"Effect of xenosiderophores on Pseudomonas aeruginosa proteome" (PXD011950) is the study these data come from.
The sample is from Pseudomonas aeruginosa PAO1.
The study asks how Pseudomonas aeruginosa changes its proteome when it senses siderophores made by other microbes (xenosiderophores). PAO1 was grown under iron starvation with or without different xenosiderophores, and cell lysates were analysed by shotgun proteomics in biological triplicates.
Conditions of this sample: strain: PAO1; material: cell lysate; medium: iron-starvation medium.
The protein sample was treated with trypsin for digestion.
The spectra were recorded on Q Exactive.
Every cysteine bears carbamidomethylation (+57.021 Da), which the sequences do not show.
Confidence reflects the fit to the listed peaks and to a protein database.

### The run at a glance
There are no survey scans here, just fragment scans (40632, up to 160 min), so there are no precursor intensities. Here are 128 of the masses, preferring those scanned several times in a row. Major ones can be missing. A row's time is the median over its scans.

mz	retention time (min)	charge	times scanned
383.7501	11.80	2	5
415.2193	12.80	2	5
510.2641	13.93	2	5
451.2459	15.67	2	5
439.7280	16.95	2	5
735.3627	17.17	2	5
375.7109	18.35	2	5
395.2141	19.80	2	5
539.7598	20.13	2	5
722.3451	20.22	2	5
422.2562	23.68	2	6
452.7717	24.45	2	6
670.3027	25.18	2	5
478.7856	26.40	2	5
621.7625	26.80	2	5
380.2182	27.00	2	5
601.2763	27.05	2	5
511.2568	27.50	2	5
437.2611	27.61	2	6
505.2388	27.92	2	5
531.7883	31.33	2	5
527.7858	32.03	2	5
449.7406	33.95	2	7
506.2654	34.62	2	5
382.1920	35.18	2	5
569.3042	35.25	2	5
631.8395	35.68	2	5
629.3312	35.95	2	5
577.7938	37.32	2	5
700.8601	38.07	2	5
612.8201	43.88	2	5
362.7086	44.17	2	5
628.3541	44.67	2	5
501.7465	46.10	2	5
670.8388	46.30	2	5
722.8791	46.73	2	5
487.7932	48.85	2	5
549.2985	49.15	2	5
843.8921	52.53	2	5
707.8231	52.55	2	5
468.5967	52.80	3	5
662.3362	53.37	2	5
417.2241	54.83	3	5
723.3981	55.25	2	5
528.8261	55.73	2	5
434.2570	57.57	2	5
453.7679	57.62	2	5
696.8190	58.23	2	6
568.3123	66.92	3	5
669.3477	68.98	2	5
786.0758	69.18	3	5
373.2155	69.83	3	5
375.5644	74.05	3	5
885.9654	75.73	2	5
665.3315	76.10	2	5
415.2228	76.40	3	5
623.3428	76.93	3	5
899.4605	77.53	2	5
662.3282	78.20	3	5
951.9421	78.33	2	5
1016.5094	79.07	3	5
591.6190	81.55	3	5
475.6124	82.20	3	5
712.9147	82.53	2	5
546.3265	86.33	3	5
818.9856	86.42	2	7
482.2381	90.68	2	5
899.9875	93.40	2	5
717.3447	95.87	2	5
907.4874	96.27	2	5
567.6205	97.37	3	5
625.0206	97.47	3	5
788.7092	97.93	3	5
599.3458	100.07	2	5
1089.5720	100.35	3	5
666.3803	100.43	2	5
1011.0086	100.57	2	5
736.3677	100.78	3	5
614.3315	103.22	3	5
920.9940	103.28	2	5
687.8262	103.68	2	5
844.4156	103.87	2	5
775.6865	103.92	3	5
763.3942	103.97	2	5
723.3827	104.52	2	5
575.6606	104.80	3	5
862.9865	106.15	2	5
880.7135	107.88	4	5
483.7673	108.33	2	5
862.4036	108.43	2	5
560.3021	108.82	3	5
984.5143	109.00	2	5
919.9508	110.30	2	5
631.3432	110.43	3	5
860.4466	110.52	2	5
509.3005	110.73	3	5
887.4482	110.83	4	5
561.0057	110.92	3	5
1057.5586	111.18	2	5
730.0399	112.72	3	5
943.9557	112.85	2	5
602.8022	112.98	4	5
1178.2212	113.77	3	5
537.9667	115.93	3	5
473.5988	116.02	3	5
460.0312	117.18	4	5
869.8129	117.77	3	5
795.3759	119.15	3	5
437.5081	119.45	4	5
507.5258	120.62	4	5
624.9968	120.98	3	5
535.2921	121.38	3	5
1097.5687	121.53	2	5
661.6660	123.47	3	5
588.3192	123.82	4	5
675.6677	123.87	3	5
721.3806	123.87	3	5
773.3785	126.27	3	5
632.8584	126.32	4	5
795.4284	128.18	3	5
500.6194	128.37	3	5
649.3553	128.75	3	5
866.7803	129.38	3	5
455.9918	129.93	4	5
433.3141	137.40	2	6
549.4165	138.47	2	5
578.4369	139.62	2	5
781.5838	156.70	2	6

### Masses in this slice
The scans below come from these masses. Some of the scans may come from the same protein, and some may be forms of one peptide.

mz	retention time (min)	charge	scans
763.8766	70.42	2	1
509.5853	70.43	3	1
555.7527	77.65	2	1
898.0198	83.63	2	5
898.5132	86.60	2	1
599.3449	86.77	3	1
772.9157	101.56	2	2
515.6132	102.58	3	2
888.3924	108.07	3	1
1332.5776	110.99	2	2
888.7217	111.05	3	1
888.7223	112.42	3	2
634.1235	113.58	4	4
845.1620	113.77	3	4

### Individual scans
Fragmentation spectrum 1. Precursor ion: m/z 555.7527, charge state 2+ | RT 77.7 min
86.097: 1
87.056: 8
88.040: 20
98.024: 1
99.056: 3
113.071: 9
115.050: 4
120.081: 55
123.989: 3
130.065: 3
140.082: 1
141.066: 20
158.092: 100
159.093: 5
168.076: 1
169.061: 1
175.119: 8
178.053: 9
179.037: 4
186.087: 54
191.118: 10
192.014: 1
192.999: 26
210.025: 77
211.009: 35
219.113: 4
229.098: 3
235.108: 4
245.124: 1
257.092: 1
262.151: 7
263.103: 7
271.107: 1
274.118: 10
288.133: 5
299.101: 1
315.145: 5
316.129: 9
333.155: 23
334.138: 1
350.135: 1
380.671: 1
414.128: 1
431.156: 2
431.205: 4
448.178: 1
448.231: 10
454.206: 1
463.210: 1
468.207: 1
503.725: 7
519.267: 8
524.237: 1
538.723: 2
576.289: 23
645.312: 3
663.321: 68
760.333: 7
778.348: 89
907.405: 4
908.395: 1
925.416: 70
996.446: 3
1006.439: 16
Ranking:
* NAFDSGAWSR - 99%
What each peak is:
86.097: 1 = ?
87.056: 8 = a1
88.040: 20 = immonium D
98.024: 1 = ?
99.056: 3 = ?
113.071: 9 = ?
115.050: 4 = ?
120.081: 55 = immonium F
123.989: 3 = ?
130.065: 3 = ?
140.082: 1 = ?
141.066: 20 = ?
158.092: 100 = a2
159.093: 5 = immonium W
168.076: 1 = b2-H2O
169.061: 1 = b2-NH3
175.119: 8 = y1
178.053: 9 = ?
179.037: 4 = ?
186.087: 54 = b2
191.118: 10 = AF-CO internal
192.014: 1 = ?
192.999: 26 = ?
210.025: 77 = ?
211.009: 35 = ?
219.113: 4 = AF internal
229.098: 3 = ?
235.108: 4 = FD-CO internal
245.124: 1 = y2-NH3
257.092: 1 = ?
262.151: 7 = y2
263.103: 7 = FD internal
271.107: 1 = ?
274.118: 10 = WS internal
288.133: 5 = ?
299.101: 1 = ?
315.145: 5 = b3-H2O
316.129: 9 = b3-NH3
333.155: 23 = b3
334.138: 1 = AFD internal
350.135: 1 = FDS internal
380.671: 1 = y7-H2O^2
414.128: 1 = ?
431.156: 2 = b4-NH3
431.205: 4 = y3-NH3
448.178: 1 = b4
448.231: 10 = y3
454.206: 1 = y8-H2O^2
463.210: 1 = y8^2
468.207: 1 = ?
503.725: 7 = ?
519.267: 8 = y4
524.237: 1 = ?
538.723: 2 = ?
576.289: 23 = y5
645.312: 3 = y6-H2O
663.321: 68 = y6
760.333: 7 = y7-H2O
778.348: 89 = y7
907.405: 4 = y8-H2O
908.395: 1 = y8-NH3
925.416: 70 = y8
996.446: 3 = y9
1006.439: 16 = ?

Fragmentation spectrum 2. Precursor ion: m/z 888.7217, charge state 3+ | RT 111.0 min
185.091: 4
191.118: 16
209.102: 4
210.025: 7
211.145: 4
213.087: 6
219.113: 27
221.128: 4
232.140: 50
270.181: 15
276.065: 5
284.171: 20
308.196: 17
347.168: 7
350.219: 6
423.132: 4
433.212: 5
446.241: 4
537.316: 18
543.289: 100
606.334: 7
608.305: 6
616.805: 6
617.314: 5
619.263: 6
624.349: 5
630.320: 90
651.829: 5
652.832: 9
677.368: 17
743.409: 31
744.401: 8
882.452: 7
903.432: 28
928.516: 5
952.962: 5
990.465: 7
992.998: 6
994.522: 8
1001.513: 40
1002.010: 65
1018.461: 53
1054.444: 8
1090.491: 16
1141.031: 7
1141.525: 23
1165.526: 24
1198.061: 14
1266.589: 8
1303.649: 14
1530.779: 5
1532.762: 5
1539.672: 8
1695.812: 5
Ranking:
* AFVNGEYSDAASGETFDCLSPVDGR - 99%
What each peak is:
185.091: 4 = SP internal
191.118: 16 = a2
209.102: 4 = ?
210.025: 7 = ?
211.145: 4 = ?
213.087: 6 = ?
219.113: 27 = b2
221.128: 4 = ?
232.140: 50 = y2
270.181: 15 = ?
276.065: 5 = DC internal
284.171: 20 = ?
308.196: 17 = ?
347.168: 7 = y3
350.219: 6 = ?
423.132: 4 = FDC internal
433.212: 5 = ?
446.241: 4 = y4
537.316: 18 = ?
543.289: 100 = y5
606.334: 7 = ?
608.305: 6 = ?
616.805: 6 = ?
617.314: 5 = ?
619.263: 6 = ?
624.349: 5 = ?
630.320: 90 = y6
651.829: 5 = ?
652.832: 9 = ?
677.368: 17 = ?
743.409: 31 = y7
744.401: 8 = ?
882.452: 7 = ?
903.432: 28 = y8
928.516: 5 = ?
952.962: 5 = ?
990.465: 7 = ?
992.998: 6 = ?
994.522: 8 = ?
1001.513: 40 = ?
1002.010: 65 = ?
1018.461: 53 = y9
1054.444: 8 = b10
1090.491: 16 = ?
1141.031: 7 = ?
1141.525: 23 = ?
1165.526: 24 = y10
1198.061: 14 = ?
1266.589: 8 = y11
1303.649: 14 = ?
1530.779: 5 = ?
1532.762: 5 = ?
1539.672: 8 = y14
1695.812: 5 = ?
Likely also present: VIHAGQAPDPSTGAIMPPIYANSTYIQESPGVHK (4+, m/z 887.45): 284.171: y2 | 350.219: b3 | 537.316: y5 | 606.334: b6 | 624.349: y6 | 677.368: b7

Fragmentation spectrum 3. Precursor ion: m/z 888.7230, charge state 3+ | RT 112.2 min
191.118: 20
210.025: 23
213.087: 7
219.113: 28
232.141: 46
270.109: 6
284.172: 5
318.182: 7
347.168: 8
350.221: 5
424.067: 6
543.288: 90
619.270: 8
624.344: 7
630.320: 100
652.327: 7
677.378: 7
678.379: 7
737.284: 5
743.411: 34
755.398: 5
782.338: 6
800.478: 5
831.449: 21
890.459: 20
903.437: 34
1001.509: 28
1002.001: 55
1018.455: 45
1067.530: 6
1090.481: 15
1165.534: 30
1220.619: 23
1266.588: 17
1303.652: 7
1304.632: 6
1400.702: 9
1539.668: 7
The same precursor as scan 2. Recurring here: scan 2's y5, y6, y7, y8, y9, y10, y11 and y14.
Ranking:
* AFVNGEYSDAASGETFDCLSPVDGR - 99%
What each peak is:
191.118: 20 = a2
210.025: 23 = ?
213.087: 7 = ?
219.113: 28 = b2
232.141: 46 = y2
270.109: 6 = ?
284.172: 5 = ?
318.182: 7 = b3
347.168: 8 = y3
350.221: 5 = ?
424.067: 6 = ?
543.288: 90 = y5
619.270: 8 = ?
624.344: 7 = ?
630.320: 100 = y6
652.327: 7 = ?
677.378: 7 = ?
678.379: 7 = ?
737.284: 5 = ?
743.411: 34 = y7
755.398: 5 = ?
782.338: 6 = ?
800.478: 5 = ?
831.449: 21 = ?
890.459: 20 = ?
903.437: 34 = y8
1001.509: 28 = ?
1002.001: 55 = ?
1018.455: 45 = y9
1067.530: 6 = ?
1090.481: 15 = ?
1165.534: 30 = y10
1220.619: 23 = ?
1266.588: 17 = y11
1303.652: 7 = ?
1304.632: 6 = ?
1400.702: 9 = ?
1539.668: 7 = y14

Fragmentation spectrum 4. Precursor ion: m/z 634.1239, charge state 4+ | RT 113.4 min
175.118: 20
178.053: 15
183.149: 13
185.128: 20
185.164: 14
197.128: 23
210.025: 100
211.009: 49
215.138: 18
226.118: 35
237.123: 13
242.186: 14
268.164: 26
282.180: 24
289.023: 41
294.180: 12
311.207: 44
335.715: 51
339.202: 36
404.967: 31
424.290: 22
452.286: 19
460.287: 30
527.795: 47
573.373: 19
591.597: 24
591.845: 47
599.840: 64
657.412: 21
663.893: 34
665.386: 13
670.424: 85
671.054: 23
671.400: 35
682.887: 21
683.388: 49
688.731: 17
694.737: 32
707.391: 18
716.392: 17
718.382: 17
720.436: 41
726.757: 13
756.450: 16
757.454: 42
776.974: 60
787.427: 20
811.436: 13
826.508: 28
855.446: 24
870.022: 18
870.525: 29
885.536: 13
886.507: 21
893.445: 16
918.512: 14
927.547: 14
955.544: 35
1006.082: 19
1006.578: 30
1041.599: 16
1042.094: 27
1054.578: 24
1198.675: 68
Ranking:
* LGPALATGNSVILKPSEKSPLTAIR - 99%
What each peak is:
175.118: 20 = y1
178.053: 15 = ?
183.149: 13 = ?
185.128: 20 = AL internal
185.164: 14 = ?
197.128: 23 = LT-H2O internal
210.025: 100 = ?
211.009: 49 = ?
215.138: 18 = LT internal
226.118: 35 = GPA internal
237.123: 13 = ?
242.186: 14 = LK internal
268.164: 26 = b3
282.180: 24 = PAL internal
289.023: 41 = ?
294.180: 12 = ?
311.207: 44 = a4
335.715: 51 = y6^2
339.202: 36 = b4
404.967: 31 = ?
424.290: 22 = a5
452.286: 19 = b5
460.287: 30 = y4
527.795: 47 = ?
573.373: 19 = y5
591.597: 24 = y23^4
591.845: 47 = y23^4 M+1
599.840: 64 = y11^2
657.412: 21 = ?
663.893: 34 = y12^2
665.386: 13 = ?
670.424: 85 = y6
671.054: 23 = y19^3
671.400: 35 = ?
682.887: 21 = ?
683.388: 49 = ?
688.731: 17 = ?
694.737: 32 = y20^3
707.391: 18 = ?
716.392: 17 = ?
718.382: 17 = ?
720.436: 41 = y13^2
726.757: 13 = ?
756.450: 16 = ?
757.454: 42 = y7
776.974: 60 = y14^2
787.427: 20 = ?
811.436: 13 = ?
826.508: 28 = y15^2
855.446: 24 = ?
870.022: 18 = y16^2
870.525: 29 = y16^2 M+1
885.536: 13 = ?
886.507: 21 = ?
893.445: 16 = ?
918.512: 14 = ?
927.547: 14 = ?
955.544: 35 = y18^2
1006.082: 19 = y19^2
1006.578: 30 = y19^2 M+1
1041.599: 16 = y20^2
1042.094: 27 = y20^2 M+1
1054.578: 24 = ?
1198.675: 68 = y11

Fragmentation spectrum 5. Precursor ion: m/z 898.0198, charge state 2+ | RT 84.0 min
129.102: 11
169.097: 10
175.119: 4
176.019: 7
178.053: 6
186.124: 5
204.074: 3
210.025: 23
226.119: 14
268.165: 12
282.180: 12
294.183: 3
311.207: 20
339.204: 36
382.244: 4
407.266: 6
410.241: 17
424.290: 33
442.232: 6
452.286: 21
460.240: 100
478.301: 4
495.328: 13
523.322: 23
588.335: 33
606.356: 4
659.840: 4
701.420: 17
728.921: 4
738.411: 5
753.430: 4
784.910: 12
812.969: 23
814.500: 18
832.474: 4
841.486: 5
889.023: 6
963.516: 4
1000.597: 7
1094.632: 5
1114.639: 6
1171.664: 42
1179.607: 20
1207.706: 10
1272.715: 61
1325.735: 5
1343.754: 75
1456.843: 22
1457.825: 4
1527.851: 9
Against scan 4, the neutral mass is about 738.44 Da lighter. The peaks in common include that scan's b3, b4 and b5. Moved by the same mass: scan 4's y11 to 460.240 (y4 here).
Ranking:
* LGPALATGNSVILKPSEK - 99%
What each peak is:
129.102: 11 = y1-H2O
169.097: 10 = PA internal
175.119: 4 = ?
176.019: 7 = ?
178.053: 6 = ?
186.124: 5 = ?
204.074: 3 = ?
210.025: 23 = ?
226.119: 14 = GPA internal
268.165: 12 = b3
282.180: 12 = PAL internal
294.183: 3 = ?
311.207: 20 = a4
339.204: 36 = b4
382.244: 4 = ?
407.266: 6 = ?
410.241: 17 = ?
424.290: 33 = a5
442.232: 6 = y4-H2O
452.286: 21 = b5
460.240: 100 = y4
478.301: 4 = ?
495.328: 13 = a6
523.322: 23 = b6
588.335: 33 = y5
606.356: 4 = b7-H2O
659.840: 4 = ?
701.420: 17 = y6
728.921: 4 = y14^2
738.411: 5 = ?
753.430: 4 = ?
784.910: 12 = ?
812.969: 23 = y16^2
814.500: 18 = y7
832.474: 4 = y17-H2O^2
841.486: 5 = y17^2
889.023: 6 = p-H2O^2
963.516: 4 = b11-H2O
1000.597: 7 = y9
1094.632: 5 = b12
1114.639: 6 = y10
1171.664: 42 = y11
1179.607: 20 = ?
1207.706: 10 = b13
1272.715: 61 = y12
1325.735: 5 = y13-H2O
1343.754: 75 = y13
1456.843: 22 = y14
1457.825: 4 = ?
1527.851: 9 = y15

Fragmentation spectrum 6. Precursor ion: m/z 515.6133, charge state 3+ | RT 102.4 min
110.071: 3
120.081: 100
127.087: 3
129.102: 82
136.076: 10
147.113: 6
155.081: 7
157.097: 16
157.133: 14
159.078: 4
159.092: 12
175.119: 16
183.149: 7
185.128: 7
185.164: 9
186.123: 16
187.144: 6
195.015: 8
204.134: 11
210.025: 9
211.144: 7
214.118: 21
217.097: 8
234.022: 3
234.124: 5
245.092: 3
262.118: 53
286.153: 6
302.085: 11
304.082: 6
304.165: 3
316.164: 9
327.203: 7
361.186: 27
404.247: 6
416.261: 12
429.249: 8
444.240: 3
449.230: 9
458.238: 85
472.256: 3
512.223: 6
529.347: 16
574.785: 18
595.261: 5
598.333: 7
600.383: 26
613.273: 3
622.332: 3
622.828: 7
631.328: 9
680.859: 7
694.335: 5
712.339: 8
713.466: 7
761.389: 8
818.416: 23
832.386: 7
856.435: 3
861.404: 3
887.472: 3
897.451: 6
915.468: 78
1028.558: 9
Ranking:
* GVFNVLPGYGHTVGK - 99%
What each peak is:
110.071: 3 = immonium H
120.081: 100 = immonium F
127.087: 3 = PG-CO internal
129.102: 82 = a2
136.076: 10 = immonium Y
147.113: 6 = y1
155.081: 7 = PG internal
157.097: 16 = b2
157.133: 14 = ?
159.078: 4 = ?
159.092: 12 = ?
175.119: 16 = ?
183.149: 7 = LP-CO internal
185.128: 7 = ?
185.164: 9 = ?
186.123: 16 = y2-H2O
187.144: 6 = ?
195.015: 8 = ?
204.134: 11 = y2
210.025: 9 = ?
211.144: 7 = LP internal
214.118: 21 = NV internal
217.097: 8 = ?
234.022: 3 = ?
234.124: 5 = FN-CO internal
245.092: 3 = ?
262.118: 53 = FN internal
286.153: 6 = b3-H2O
302.085: 11 = ?
304.082: 6 = ?
304.165: 3 = b3
316.164: 9 = ?
327.203: 7 = NVL internal
361.186: 27 = VFN internal
404.247: 6 = y4
416.261: 12 = ?
429.249: 8 = ?
444.240: 3 = ?
449.230: 9 = y9-H2O^2
458.238: 85 = y9^2
472.256: 3 = ?
512.223: 6 = PGYGH internal
529.347: 16 = ?
574.785: 18 = ?
595.261: 5 = ?
598.333: 7 = y6
600.383: 26 = ?
613.273: 3 = PGYGHT internal
622.332: 3 = ?
622.828: 7 = ?
631.328: 9 = ?
680.859: 7 = ?
694.335: 5 = ?
712.339: 8 = ?
713.466: 7 = ?
761.389: 8 = y7
818.416: 23 = y8
832.386: 7 = ?
856.435: 3 = ?
861.404: 3 = ?
887.472: 3 = ?
897.451: 6 = y9-H2O
915.468: 78 = y9
1028.558: 9 = y10

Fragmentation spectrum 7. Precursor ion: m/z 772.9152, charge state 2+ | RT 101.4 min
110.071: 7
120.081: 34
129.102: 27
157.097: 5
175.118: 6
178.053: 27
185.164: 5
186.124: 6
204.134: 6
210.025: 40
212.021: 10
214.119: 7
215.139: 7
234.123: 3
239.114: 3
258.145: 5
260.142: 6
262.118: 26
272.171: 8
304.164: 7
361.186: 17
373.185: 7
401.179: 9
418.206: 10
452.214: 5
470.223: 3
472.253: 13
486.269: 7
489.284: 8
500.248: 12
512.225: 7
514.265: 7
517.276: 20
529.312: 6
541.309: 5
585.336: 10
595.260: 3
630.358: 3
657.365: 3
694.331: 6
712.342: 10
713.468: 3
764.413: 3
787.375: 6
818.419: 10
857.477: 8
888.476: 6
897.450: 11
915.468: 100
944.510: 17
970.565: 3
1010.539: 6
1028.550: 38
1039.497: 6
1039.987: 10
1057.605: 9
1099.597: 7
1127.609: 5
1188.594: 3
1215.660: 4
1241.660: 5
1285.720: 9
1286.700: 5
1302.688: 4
The same neutral mass as scan 6, at another charge. The peaks in common include that scan's b2, b3, y2, y8, y9 and y10.
Ranking:
* GVFNVLPGYGHTVGK - 99%
What each peak is:
110.071: 7 = immonium H
120.081: 34 = immonium F
129.102: 27 = a2
157.097: 5 = b2
175.118: 6 = ?
178.053: 27 = ?
185.164: 5 = ?
186.124: 6 = y2-H2O
204.134: 6 = y2
210.025: 40 = ?
212.021: 10 = ?
214.119: 7 = NV internal
215.139: 7 = ?
234.123: 3 = FN-CO internal
239.114: 3 = HT internal
258.145: 5 = TVG internal
260.142: 6 = ?
262.118: 26 = FN internal
272.171: 8 = ?
304.164: 7 = b3
361.186: 17 = VFN internal
373.185: 7 = ?
401.179: 9 = b4-NH3
418.206: 10 = b4
452.214: 5 = ?
470.223: 3 = ?
472.253: 13 = ?
486.269: 7 = ?
489.284: 8 = a5
500.248: 12 = b5-NH3
512.225: 7 = PGYGH internal
514.265: 7 = ?
517.276: 20 = b5
529.312: 6 = ?
541.309: 5 = y5
585.336: 10 = ?
595.260: 3 = ?
630.358: 3 = b6
657.365: 3 = ?
694.331: 6 = ?
712.342: 10 = ?
713.468: 3 = ?
764.413: 3 = ?
787.375: 6 = ?
818.419: 10 = y8
857.477: 8 = ?
888.476: 6 = ?
897.450: 11 = y9-H2O
915.468: 100 = y9
944.510: 17 = ?
970.565: 3 = ?
1010.539: 6 = y10-H2O
1028.550: 38 = y10
1039.497: 6 = ?
1039.987: 10 = ?
1057.605: 9 = ?
1099.597: 7 = ?
1127.609: 5 = y11
1188.594: 3 = ?
1215.660: 4 = ?
1241.660: 5 = y12
1285.720: 9 = ?
1286.700: 5 = ?
1302.688: 4 = ?

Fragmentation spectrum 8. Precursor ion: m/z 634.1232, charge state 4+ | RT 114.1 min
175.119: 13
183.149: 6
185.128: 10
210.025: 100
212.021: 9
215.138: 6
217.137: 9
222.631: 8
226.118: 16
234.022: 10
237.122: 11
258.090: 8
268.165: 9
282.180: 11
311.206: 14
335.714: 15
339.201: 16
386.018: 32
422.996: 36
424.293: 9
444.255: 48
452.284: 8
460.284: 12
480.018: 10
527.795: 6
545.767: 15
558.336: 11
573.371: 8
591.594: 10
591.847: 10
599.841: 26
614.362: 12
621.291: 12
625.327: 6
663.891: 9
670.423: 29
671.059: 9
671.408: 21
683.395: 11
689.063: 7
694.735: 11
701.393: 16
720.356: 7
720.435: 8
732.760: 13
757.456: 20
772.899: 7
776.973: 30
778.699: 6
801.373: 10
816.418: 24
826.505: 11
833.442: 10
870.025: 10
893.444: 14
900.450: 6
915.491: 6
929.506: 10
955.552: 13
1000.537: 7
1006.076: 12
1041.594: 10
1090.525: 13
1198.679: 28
The same precursor as scan 4. Recurring here: scan 4's y15^2, y16^2, y18^2, y19^2, y19^3, y20^2, y20^3 and y23^4.
Ranking:
* LGPALATGNSVILKPSEKSPLTAIR - 99%
What each peak is:
175.119: 13 = y1
183.149: 6 = ?
185.128: 10 = ?
210.025: 100 = ?
212.021: 9 = ?
215.138: 6 = ?
217.137: 9 = ?
222.631: 8 = ?
226.118: 16 = GPA internal
234.022: 10 = ?
237.122: 11 = ?
258.090: 8 = ?
268.165: 9 = b3
282.180: 11 = PAL internal
311.206: 14 = a4
335.714: 15 = y6^2
339.201: 16 = b4
386.018: 32 = ?
422.996: 36 = ?
424.293: 9 = a5
444.255: 48 = ?
452.284: 8 = b5
460.284: 12 = y4
480.018: 10 = ?
527.795: 6 = ?
545.767: 15 = ?
558.336: 11 = ?
573.371: 8 = y5
591.594: 10 = y23^4
591.847: 10 = y23^4 M+1
599.841: 26 = y11^2
614.362: 12 = ?
621.291: 12 = ?
625.327: 6 = ?
663.891: 9 = y12^2
670.423: 29 = y6
671.059: 9 = y19^3
671.408: 21 = ?
683.395: 11 = ?
689.063: 7 = ?
694.735: 11 = y20^3
701.393: 16 = ?
720.356: 7 = ?
720.435: 8 = y13^2
732.760: 13 = ?
757.456: 20 = y7
772.899: 7 = ?
776.973: 30 = y14^2
778.699: 6 = ?
801.373: 10 = ?
816.418: 24 = ?
826.505: 11 = y15^2
833.442: 10 = ?
870.025: 10 = y16^2
893.444: 14 = ?
900.450: 6 = ?
915.491: 6 = ?
929.506: 10 = ?
955.552: 13 = y18^2
1000.537: 7 = ?
1006.076: 12 = y19^2
1041.594: 10 = y20^2
1090.525: 13 = ?
1198.679: 28 = y11

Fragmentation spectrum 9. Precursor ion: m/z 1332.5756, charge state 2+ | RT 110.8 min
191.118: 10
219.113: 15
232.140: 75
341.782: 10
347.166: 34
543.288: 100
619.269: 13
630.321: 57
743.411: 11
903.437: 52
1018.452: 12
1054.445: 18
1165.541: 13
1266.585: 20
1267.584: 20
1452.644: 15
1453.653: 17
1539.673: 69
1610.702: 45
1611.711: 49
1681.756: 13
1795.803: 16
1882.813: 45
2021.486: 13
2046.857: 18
The same neutral mass as scan 2, at another charge and at about the same time. Recurring here: that scan's y5, y6, y7, y8, y9, y10, y11 and y14.
Ranking:
* AFVNGEYSDAASGETFDCLSPVDGR - 99%
What each peak is:
191.118: 10 = a2
219.113: 15 = b2
232.140: 75 = y2
341.782: 10 = ?
347.166: 34 = y3
543.288: 100 = y5
619.269: 13 = ?
630.321: 57 = y6
743.411: 11 = y7
903.437: 52 = y8
1018.452: 12 = y9
1054.445: 18 = b10
1165.541: 13 = y10
1266.585: 20 = y11
1267.584: 20 = y11 M+1
1452.644: 15 = y13
1453.653: 17 = y13 M+1
1539.673: 69 = y14
1610.702: 45 = y15
1611.711: 49 = y15 M+1
1681.756: 13 = y16
1795.803: 16 = ?
1882.813: 45 = ?
2021.486: 13 = ?
2046.857: 18 = y19

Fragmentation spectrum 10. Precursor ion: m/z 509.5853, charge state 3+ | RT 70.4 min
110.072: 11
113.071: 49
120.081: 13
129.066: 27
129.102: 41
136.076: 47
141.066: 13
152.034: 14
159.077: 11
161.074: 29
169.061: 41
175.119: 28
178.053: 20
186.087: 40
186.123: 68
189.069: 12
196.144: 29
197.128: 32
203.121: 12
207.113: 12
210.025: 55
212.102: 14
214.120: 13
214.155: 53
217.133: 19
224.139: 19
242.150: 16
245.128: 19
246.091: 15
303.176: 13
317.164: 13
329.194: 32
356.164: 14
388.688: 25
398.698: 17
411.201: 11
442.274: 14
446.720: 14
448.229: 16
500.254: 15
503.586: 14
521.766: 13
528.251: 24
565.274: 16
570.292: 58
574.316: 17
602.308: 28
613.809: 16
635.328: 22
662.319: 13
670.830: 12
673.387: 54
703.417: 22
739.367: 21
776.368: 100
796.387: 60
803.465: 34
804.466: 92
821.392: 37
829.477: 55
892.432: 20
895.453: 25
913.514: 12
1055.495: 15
Ranking:
* QLMVYAGESNMKR - 90%
What each peak is:
110.072: 11 = ?
113.071: 49 = ?
120.081: 13 = ?
129.066: 27 = ?
129.102: 41 = ?
136.076: 47 = immonium Y
141.066: 13 = ?
152.034: 14 = ?
159.077: 11 = ?
161.074: 29 = ?
169.061: 41 = ?
175.119: 28 = y1
178.053: 20 = ?
186.087: 40 = ?
186.123: 68 = ?
189.069: 12 = ?
196.144: 29 = ?
197.128: 32 = ?
203.121: 12 = ?
207.113: 12 = ?
210.025: 55 = ?
212.102: 14 = ?
214.120: 13 = ?
214.155: 53 = a2
217.133: 19 = ?
224.139: 19 = b2-H2O
242.150: 16 = b2
245.128: 19 = ?
246.091: 15 = ?
303.176: 13 = ?
317.164: 13 = ?
329.194: 32 = ?
356.164: 14 = b3-NH3
388.688: 25 = ?
398.698: 17 = ?
411.201: 11 = y7^2
442.274: 14 = ?
446.720: 14 = y8^2
448.229: 16 = ?
500.254: 15 = ?
503.586: 14 = p-H2O^3
521.766: 13 = ?
528.251: 24 = y9^2
565.274: 16 = ?
570.292: 58 = ?
574.316: 17 = ?
602.308: 28 = ?
613.809: 16 = ?
635.328: 22 = b5
662.319: 13 = ?
670.830: 12 = ?
673.387: 54 = ?
703.417: 22 = ?
739.367: 21 = ?
776.368: 100 = ?
796.387: 60 = ?
803.465: 34 = ?
804.466: 92 = ?
821.392: 37 = y7
829.477: 55 = ?
892.432: 20 = b8
895.453: 25 = ?
913.514: 12 = ?
1055.495: 15 = y9
Likely also present: GQNSPFVGHCLPGR (3+, m/z 509.25): 186.087: b2 | 329.194: y3 | 442.274: y4 | 602.308: y5 | 739.367: y6 | 796.387: y7 | 895.453: y8

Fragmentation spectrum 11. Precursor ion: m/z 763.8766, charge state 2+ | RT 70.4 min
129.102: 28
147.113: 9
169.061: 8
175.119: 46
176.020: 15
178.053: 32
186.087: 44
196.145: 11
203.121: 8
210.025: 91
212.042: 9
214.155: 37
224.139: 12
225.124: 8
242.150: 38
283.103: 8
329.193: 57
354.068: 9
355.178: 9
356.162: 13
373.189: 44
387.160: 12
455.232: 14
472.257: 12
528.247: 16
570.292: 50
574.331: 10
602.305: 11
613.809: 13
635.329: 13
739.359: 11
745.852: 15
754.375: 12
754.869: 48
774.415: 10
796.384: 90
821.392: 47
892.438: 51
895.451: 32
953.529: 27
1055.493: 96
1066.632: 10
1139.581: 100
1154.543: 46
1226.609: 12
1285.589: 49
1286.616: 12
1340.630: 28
Same neutral mass as scan 10, in a different charge state and at about the same time. Shared peaks include that scan's b2, y1, y7, y9 and y9^2.
Ranking:
* QLMVYAGESNMKR - 99%
What each peak is:
129.102: 28 = ?
147.113: 9 = ?
169.061: 8 = ?
175.119: 46 = y1
176.020: 15 = ?
178.053: 32 = ?
186.087: 44 = ?
196.145: 11 = ?
203.121: 8 = ?
210.025: 91 = ?
212.042: 9 = ?
214.155: 37 = a2
224.139: 12 = b2-H2O
225.124: 8 = b2-NH3
242.150: 38 = b2
283.103: 8 = ?
329.193: 57 = ?
354.068: 9 = ?
355.178: 9 = b3-H2O
356.162: 13 = b3-NH3
373.189: 44 = b3
387.160: 12 = ?
455.232: 14 = b4-NH3
472.257: 12 = b4
528.247: 16 = y9^2
570.292: 50 = ?
574.331: 10 = ?
602.305: 11 = ?
613.809: 13 = ?
635.329: 13 = ?
739.359: 11 = ?
745.852: 15 = ?
754.375: 12 = ?
754.869: 48 = p-H2O^2
774.415: 10 = ?
796.384: 90 = ?
821.392: 47 = y7
892.438: 51 = ?
895.451: 32 = ?
953.529: 27 = ?
1055.493: 96 = y9
1066.632: 10 = ?
1139.581: 100 = ?
1154.543: 46 = ?
1226.609: 12 = ?
1285.589: 49 = y11
1286.616: 12 = ?
1340.630: 28 = ?
Likely also present: GQNSPFVGHCLPGR (2+, m/z 763.37): 186.087: b2 | 329.193: y3 | 387.160: b4 | 602.305: y5 | 796.384: y7 | 895.451: y8 | 1139.581: y10 | 1226.609: y11

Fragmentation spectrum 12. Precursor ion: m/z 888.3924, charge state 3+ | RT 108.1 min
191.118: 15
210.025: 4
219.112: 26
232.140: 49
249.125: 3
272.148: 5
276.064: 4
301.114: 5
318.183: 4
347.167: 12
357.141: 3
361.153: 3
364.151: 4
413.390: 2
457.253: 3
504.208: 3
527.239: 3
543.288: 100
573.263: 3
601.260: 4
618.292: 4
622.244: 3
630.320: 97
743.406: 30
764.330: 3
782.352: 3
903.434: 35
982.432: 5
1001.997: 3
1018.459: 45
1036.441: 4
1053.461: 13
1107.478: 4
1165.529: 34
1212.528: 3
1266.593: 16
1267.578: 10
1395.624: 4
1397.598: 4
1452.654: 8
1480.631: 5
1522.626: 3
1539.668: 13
Ranking:
* AFVNGEYSNAASGETFDCLSPVDGR - 99%
What each peak is:
191.118: 15 = a2
210.025: 4 = ?
219.112: 26 = b2
232.140: 49 = y2
249.125: 3 = TF internal
272.148: 5 = y5^2
276.064: 4 = DC internal
301.114: 5 = NGE internal
318.183: 4 = b3
347.167: 12 = y3
357.141: 3 = ?
361.153: 3 = CLS internal
364.151: 4 = TFD internal
413.390: 2 = ?
457.253: 3 = ?
504.208: 3 = ?
527.239: 3 = ?
543.288: 100 = y5
573.263: 3 = ?
601.260: 4 = b6-NH3
618.292: 4 = b6
622.244: 3 = ?
630.320: 97 = y6
743.406: 30 = y7
764.330: 3 = b7-NH3
782.352: 3 = ?
903.434: 35 = y8
982.432: 5 = b9
1001.997: 3 = ?
1018.459: 45 = y9
1036.441: 4 = b10-NH3
1053.461: 13 = b10
1107.478: 4 = b11-NH3
1165.529: 34 = y10
1212.528: 3 = ?
1266.593: 16 = y11
1267.578: 10 = ?
1395.624: 4 = y12
1397.598: 4 = b14
1452.654: 8 = y13
1480.631: 5 = b15-H2O
1522.626: 3 = ?
1539.668: 13 = y14

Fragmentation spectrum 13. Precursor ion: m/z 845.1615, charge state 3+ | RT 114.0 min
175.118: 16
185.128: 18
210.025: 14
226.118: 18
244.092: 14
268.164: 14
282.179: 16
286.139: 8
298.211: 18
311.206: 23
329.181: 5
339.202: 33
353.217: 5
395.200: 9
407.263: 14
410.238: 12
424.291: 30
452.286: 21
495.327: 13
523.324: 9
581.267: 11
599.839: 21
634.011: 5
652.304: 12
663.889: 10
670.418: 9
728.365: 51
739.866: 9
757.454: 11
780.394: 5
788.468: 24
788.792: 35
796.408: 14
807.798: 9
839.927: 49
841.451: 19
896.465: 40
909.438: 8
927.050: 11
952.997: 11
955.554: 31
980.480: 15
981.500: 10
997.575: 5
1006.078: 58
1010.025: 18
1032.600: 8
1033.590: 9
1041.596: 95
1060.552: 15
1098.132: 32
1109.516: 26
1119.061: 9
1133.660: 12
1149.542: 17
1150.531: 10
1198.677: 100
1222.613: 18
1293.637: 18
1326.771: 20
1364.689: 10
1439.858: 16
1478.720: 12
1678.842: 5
The same neutral mass as scan 8, in a different charge state and at about the same time. Recurring here: that scan's y6, y7, y11, y11^2, y12^2, y18^2, y19^2 and y20^2.
Ranking:
* LGPALATGNSVILKPSEKSPLTAIR - 99%
What each peak is:
175.118: 16 = y1
185.128: 18 = AL internal
210.025: 14 = ?
226.118: 18 = GPA internal
244.092: 14 = ?
268.164: 14 = b3
282.179: 16 = PAL internal
286.139: 8 = ?
298.211: 18 = ?
311.206: 23 = a4
329.181: 5 = ?
339.202: 33 = b4
353.217: 5 = PALA internal
395.200: 9 = ?
407.263: 14 = ?
410.238: 12 = ?
424.291: 30 = a5
452.286: 21 = b5
495.327: 13 = a6
523.324: 9 = b6
581.267: 11 = ?
599.839: 21 = y11^2
634.011: 5 = ?
652.304: 12 = ?
663.889: 10 = y12^2
670.418: 9 = y6
728.365: 51 = ?
739.866: 9 = ?
757.454: 11 = y7
780.394: 5 = ?
788.468: 24 = ?
788.792: 35 = ?
796.408: 14 = ?
807.798: 9 = ?
839.927: 49 = ?
841.451: 19 = ?
896.465: 40 = ?
909.438: 8 = ?
927.050: 11 = y17^2
952.997: 11 = ?
955.554: 31 = y18^2
980.480: 15 = ?
981.500: 10 = ?
997.575: 5 = y9-NH3
1006.078: 58 = y19^2
1010.025: 18 = ?
1032.600: 8 = y20-H2O^2
1033.590: 9 = ?
1041.596: 95 = y20^2
1060.552: 15 = ?
1098.132: 32 = y21^2
1109.516: 26 = ?
1119.061: 9 = ?
1133.660: 12 = y22^2
1149.542: 17 = ?
1150.531: 10 = ?
1198.677: 100 = y11
1222.613: 18 = ?
1293.637: 18 = ?
1326.771: 20 = y12
1364.689: 10 = ?
1439.858: 16 = y13
1478.720: 12 = ?
1678.842: 5 = ?
Likely also present: VADQTNLLSLNAAIEAEKAGEYGR (3+, m/z 845.10): 286.139: b3 | 395.200: y3 | 581.267: y5 | 652.304: y6 | 780.394: y7 | 909.438: y8 | 980.480: y9 | 1109.516: y10 | 1293.637: y12 | 1478.720: y14 | 1678.842: y16

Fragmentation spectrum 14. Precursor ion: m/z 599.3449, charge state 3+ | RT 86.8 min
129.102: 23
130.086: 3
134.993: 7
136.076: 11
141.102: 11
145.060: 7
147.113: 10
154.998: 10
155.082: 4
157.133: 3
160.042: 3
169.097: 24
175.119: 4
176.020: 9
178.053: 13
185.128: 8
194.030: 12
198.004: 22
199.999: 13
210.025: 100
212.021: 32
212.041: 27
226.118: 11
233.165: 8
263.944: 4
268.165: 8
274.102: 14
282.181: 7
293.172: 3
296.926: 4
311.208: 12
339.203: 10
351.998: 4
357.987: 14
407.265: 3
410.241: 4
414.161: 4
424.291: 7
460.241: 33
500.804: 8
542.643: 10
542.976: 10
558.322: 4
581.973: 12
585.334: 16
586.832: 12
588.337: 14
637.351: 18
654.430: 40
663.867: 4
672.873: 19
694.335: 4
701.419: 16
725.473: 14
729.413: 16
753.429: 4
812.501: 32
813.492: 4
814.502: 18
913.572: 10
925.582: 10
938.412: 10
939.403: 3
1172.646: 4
Relative to scan 5, the neutral mass is about 0.99 Da heavier. The peaks in common include that scan's b3, b4, y4, y5, y6 and y7. Moved by the same mass, divided by the ion's charge: that scan's y11 to 1172.646, y14^2 to 729.413.
Ranking:
* LGPALATGN[Deamidated]SVILKPSEK - 98%
What each peak is:
129.102: 23 = y1-H2O
130.086: 3 = y1-NH3
134.993: 7 = ?
136.076: 11 = ?
141.102: 11 = ?
145.060: 7 = ?
147.113: 10 = y1
154.998: 10 = ?
155.082: 4 = ?
157.133: 3 = ?
160.042: 3 = ?
169.097: 24 = ?
175.119: 4 = ?
176.020: 9 = ?
178.053: 13 = ?
185.128: 8 = ?
194.030: 12 = ?
198.004: 22 = ?
199.999: 13 = ?
210.025: 100 = ?
212.021: 32 = ?
212.041: 27 = ?
226.118: 11 = GPA internal
233.165: 8 = ?
263.944: 4 = ?
268.165: 8 = b3
274.102: 14 = TGN[Deamidated] internal
282.181: 7 = PAL internal
293.172: 3 = ?
296.926: 4 = ?
311.208: 12 = a4
339.203: 10 = b4
351.998: 4 = ?
357.987: 14 = ?
407.265: 3 = ?
410.241: 4 = ?
414.161: 4 = ?
424.291: 7 = ?
460.241: 33 = y4
500.804: 8 = y9^2
542.643: 10 = y16^3
542.976: 10 = y16^3 M+1
558.322: 4 = y10^2
581.973: 12 = ?
585.334: 16 = ?
586.832: 12 = y11^2
588.337: 14 = y5
637.351: 18 = y12^2
654.430: 40 = ?
663.867: 4 = y13-H2O^2
672.873: 19 = y13^2
694.335: 4 = ?
701.419: 16 = y6
725.473: 14 = ?
729.413: 16 = y14^2
753.429: 4 = ?
812.501: 32 = ?
813.492: 4 = ?
814.502: 18 = y7
913.572: 10 = y8
925.582: 10 = ?
938.412: 10 = ?
939.403: 3 = ?
1172.646: 4 = y11

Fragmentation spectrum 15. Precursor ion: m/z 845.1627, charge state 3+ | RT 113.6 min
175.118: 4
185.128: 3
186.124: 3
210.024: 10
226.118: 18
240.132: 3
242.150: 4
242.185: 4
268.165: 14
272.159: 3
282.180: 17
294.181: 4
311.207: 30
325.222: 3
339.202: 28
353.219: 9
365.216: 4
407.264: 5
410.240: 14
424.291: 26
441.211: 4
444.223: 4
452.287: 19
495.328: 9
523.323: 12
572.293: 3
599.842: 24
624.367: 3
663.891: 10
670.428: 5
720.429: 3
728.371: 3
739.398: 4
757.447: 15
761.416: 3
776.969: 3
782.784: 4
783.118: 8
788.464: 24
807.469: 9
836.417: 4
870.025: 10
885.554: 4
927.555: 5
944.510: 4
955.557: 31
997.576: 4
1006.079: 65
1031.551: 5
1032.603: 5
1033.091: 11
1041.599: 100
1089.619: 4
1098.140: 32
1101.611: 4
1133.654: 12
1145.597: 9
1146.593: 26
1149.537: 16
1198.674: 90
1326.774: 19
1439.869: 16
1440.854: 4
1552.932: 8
Same neutral mass as scan 4, at another charge and at about the same time. Recurring here: that scan's y11^2, y12^2, y13^2, y14^2, y16^2, y18^2, y19^2 and y20^2.
Ranking:
* LGPALATGNSVILKPSEKSPLTAIR - 99%
What each peak is:
175.118: 4 = y1
185.128: 3 = AL internal
186.124: 3 = ?
210.024: 10 = ?
226.118: 18 = GPA internal
240.132: 3 = ?
242.150: 4 = ?
242.185: 4 = LK internal
268.165: 14 = b3
272.159: 3 = ?
282.180: 17 = PAL internal
294.181: 4 = ?
311.207: 30 = a4
325.222: 3 = ?
339.202: 28 = b4
353.219: 9 = PALA internal
365.216: 4 = ?
407.264: 5 = ?
410.240: 14 = ?
424.291: 26 = a5
441.211: 4 = ?
444.223: 4 = ?
452.287: 19 = b5
495.328: 9 = a6
523.323: 12 = b6
572.293: 3 = ?
599.842: 24 = y11^2
624.367: 3 = b7
663.891: 10 = y12^2
670.428: 5 = y6
720.429: 3 = y13^2
728.371: 3 = ?
739.398: 4 = ?
757.447: 15 = y7
761.416: 3 = ?
776.969: 3 = y14^2
782.784: 4 = ?
783.118: 8 = ?
788.464: 24 = y23^3
807.469: 9 = y24^3
836.417: 4 = ?
870.025: 10 = y16^2
885.554: 4 = y8
927.555: 5 = ?
944.510: 4 = ?
955.557: 31 = y18^2
997.576: 4 = y9-NH3
1006.079: 65 = y19^2
1031.551: 5 = ?
1032.603: 5 = y20-H2O^2
1033.091: 11 = y20-NH3^2
1041.599: 100 = y20^2
1089.619: 4 = y21-NH3^2
1098.140: 32 = y21^2
1101.611: 4 = y10
1133.654: 12 = y22^2
1145.597: 9 = ?
1146.593: 26 = ?
1149.537: 16 = ?
1198.674: 90 = y11
1326.774: 19 = y12
1439.869: 16 = y13
1440.854: 4 = ?
1552.932: 8 = y14

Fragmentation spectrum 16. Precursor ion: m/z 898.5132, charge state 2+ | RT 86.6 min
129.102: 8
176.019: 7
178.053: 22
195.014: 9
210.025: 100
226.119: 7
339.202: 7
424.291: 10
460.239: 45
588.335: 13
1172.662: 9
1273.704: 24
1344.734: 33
The same neutral mass as scan 14, in a different charge state and at about the same time. Recurring here: that scan's b4, y4, y5 and y11.
Ranking:
* LGPALATGN[Deamidated]SVILKPSEK - 80%
* none of these - 20%
What each peak is:
129.102: 8 = y1-H2O
176.019: 7 = ?
178.053: 22 = ?
195.014: 9 = ?
210.025: 100 = ?
226.119: 7 = GPA internal
339.202: 7 = b4
424.291: 10 = ?
460.239: 45 = y4
588.335: 13 = y5
1172.662: 9 = y11
1273.704: 24 = y12
1344.734: 33 = y13

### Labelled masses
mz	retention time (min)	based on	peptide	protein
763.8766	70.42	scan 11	QLMVYAGESNMKR	Probable aldehyde dehydrogenase (Q9HTP2)
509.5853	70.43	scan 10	QLMVYAGESNMKR	Probable aldehyde dehydrogenase (Q9HTP2)
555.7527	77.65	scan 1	NAFDSGAWSR	Probable aldehyde dehydrogenase (Q9HTP2)
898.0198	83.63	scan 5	LGPALATGNSVILKPSEK	Probable aldehyde dehydrogenase (Q9HTP2)
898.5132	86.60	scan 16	LGPALATGN[Deamidated]SVILKPSEK (uncertain)	Probable aldehyde dehydrogenase (Q9HTP2), if the peptide is right
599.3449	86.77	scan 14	LGPALATGN[Deamidated]SVILKPSEK	Probable aldehyde dehydrogenase (Q9HTP2)
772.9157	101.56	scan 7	GVFNVLPGYGHTVGK	Probable aldehyde dehydrogenase (Q9HTP2)
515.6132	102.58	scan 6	GVFNVLPGYGHTVGK	Probable aldehyde dehydrogenase (Q9HTP2)
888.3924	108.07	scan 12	AFVNGEYSNAASGETFDCLSPVDGR	Probable aldehyde dehydrogenase (Q9HTP2)
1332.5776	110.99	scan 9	AFVNGEYSDAASGETFDCLSPVDGR	Probable aldehyde dehydrogenase (Q9HTP2) (or a close relative)
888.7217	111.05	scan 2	AFVNGEYSDAASGETFDCLSPVDGR	Probable aldehyde dehydrogenase (Q9HTP2) (or a close relative)
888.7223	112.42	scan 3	AFVNGEYSDAASGETFDCLSPVDGR	Probable aldehyde dehydrogenase (Q9HTP2) (or a close relative)
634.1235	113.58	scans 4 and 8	LGPALATGNSVILKPSEKSPLTAIR	Probable aldehyde dehydrogenase (Q9HTP2)
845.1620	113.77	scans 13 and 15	LGPALATGNSVILKPSEKSPLTAIR	Probable aldehyde dehydrogenase (Q9HTP2)

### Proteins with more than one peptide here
- Scans 1, 2, 3, 4, 5, 6, 7, 8, 9, 10, 11, 12, 13, 14 and 15: 7 peptides of Probable aldehyde dehydrogenase (PA5312, Q9HTP2). These scans cover residues 22-46, 68-77, 178-202, 215-229 and 251-263 of its 497 residues. 1 of the peptides could also come from a close relative. Scan 16 may belong here too.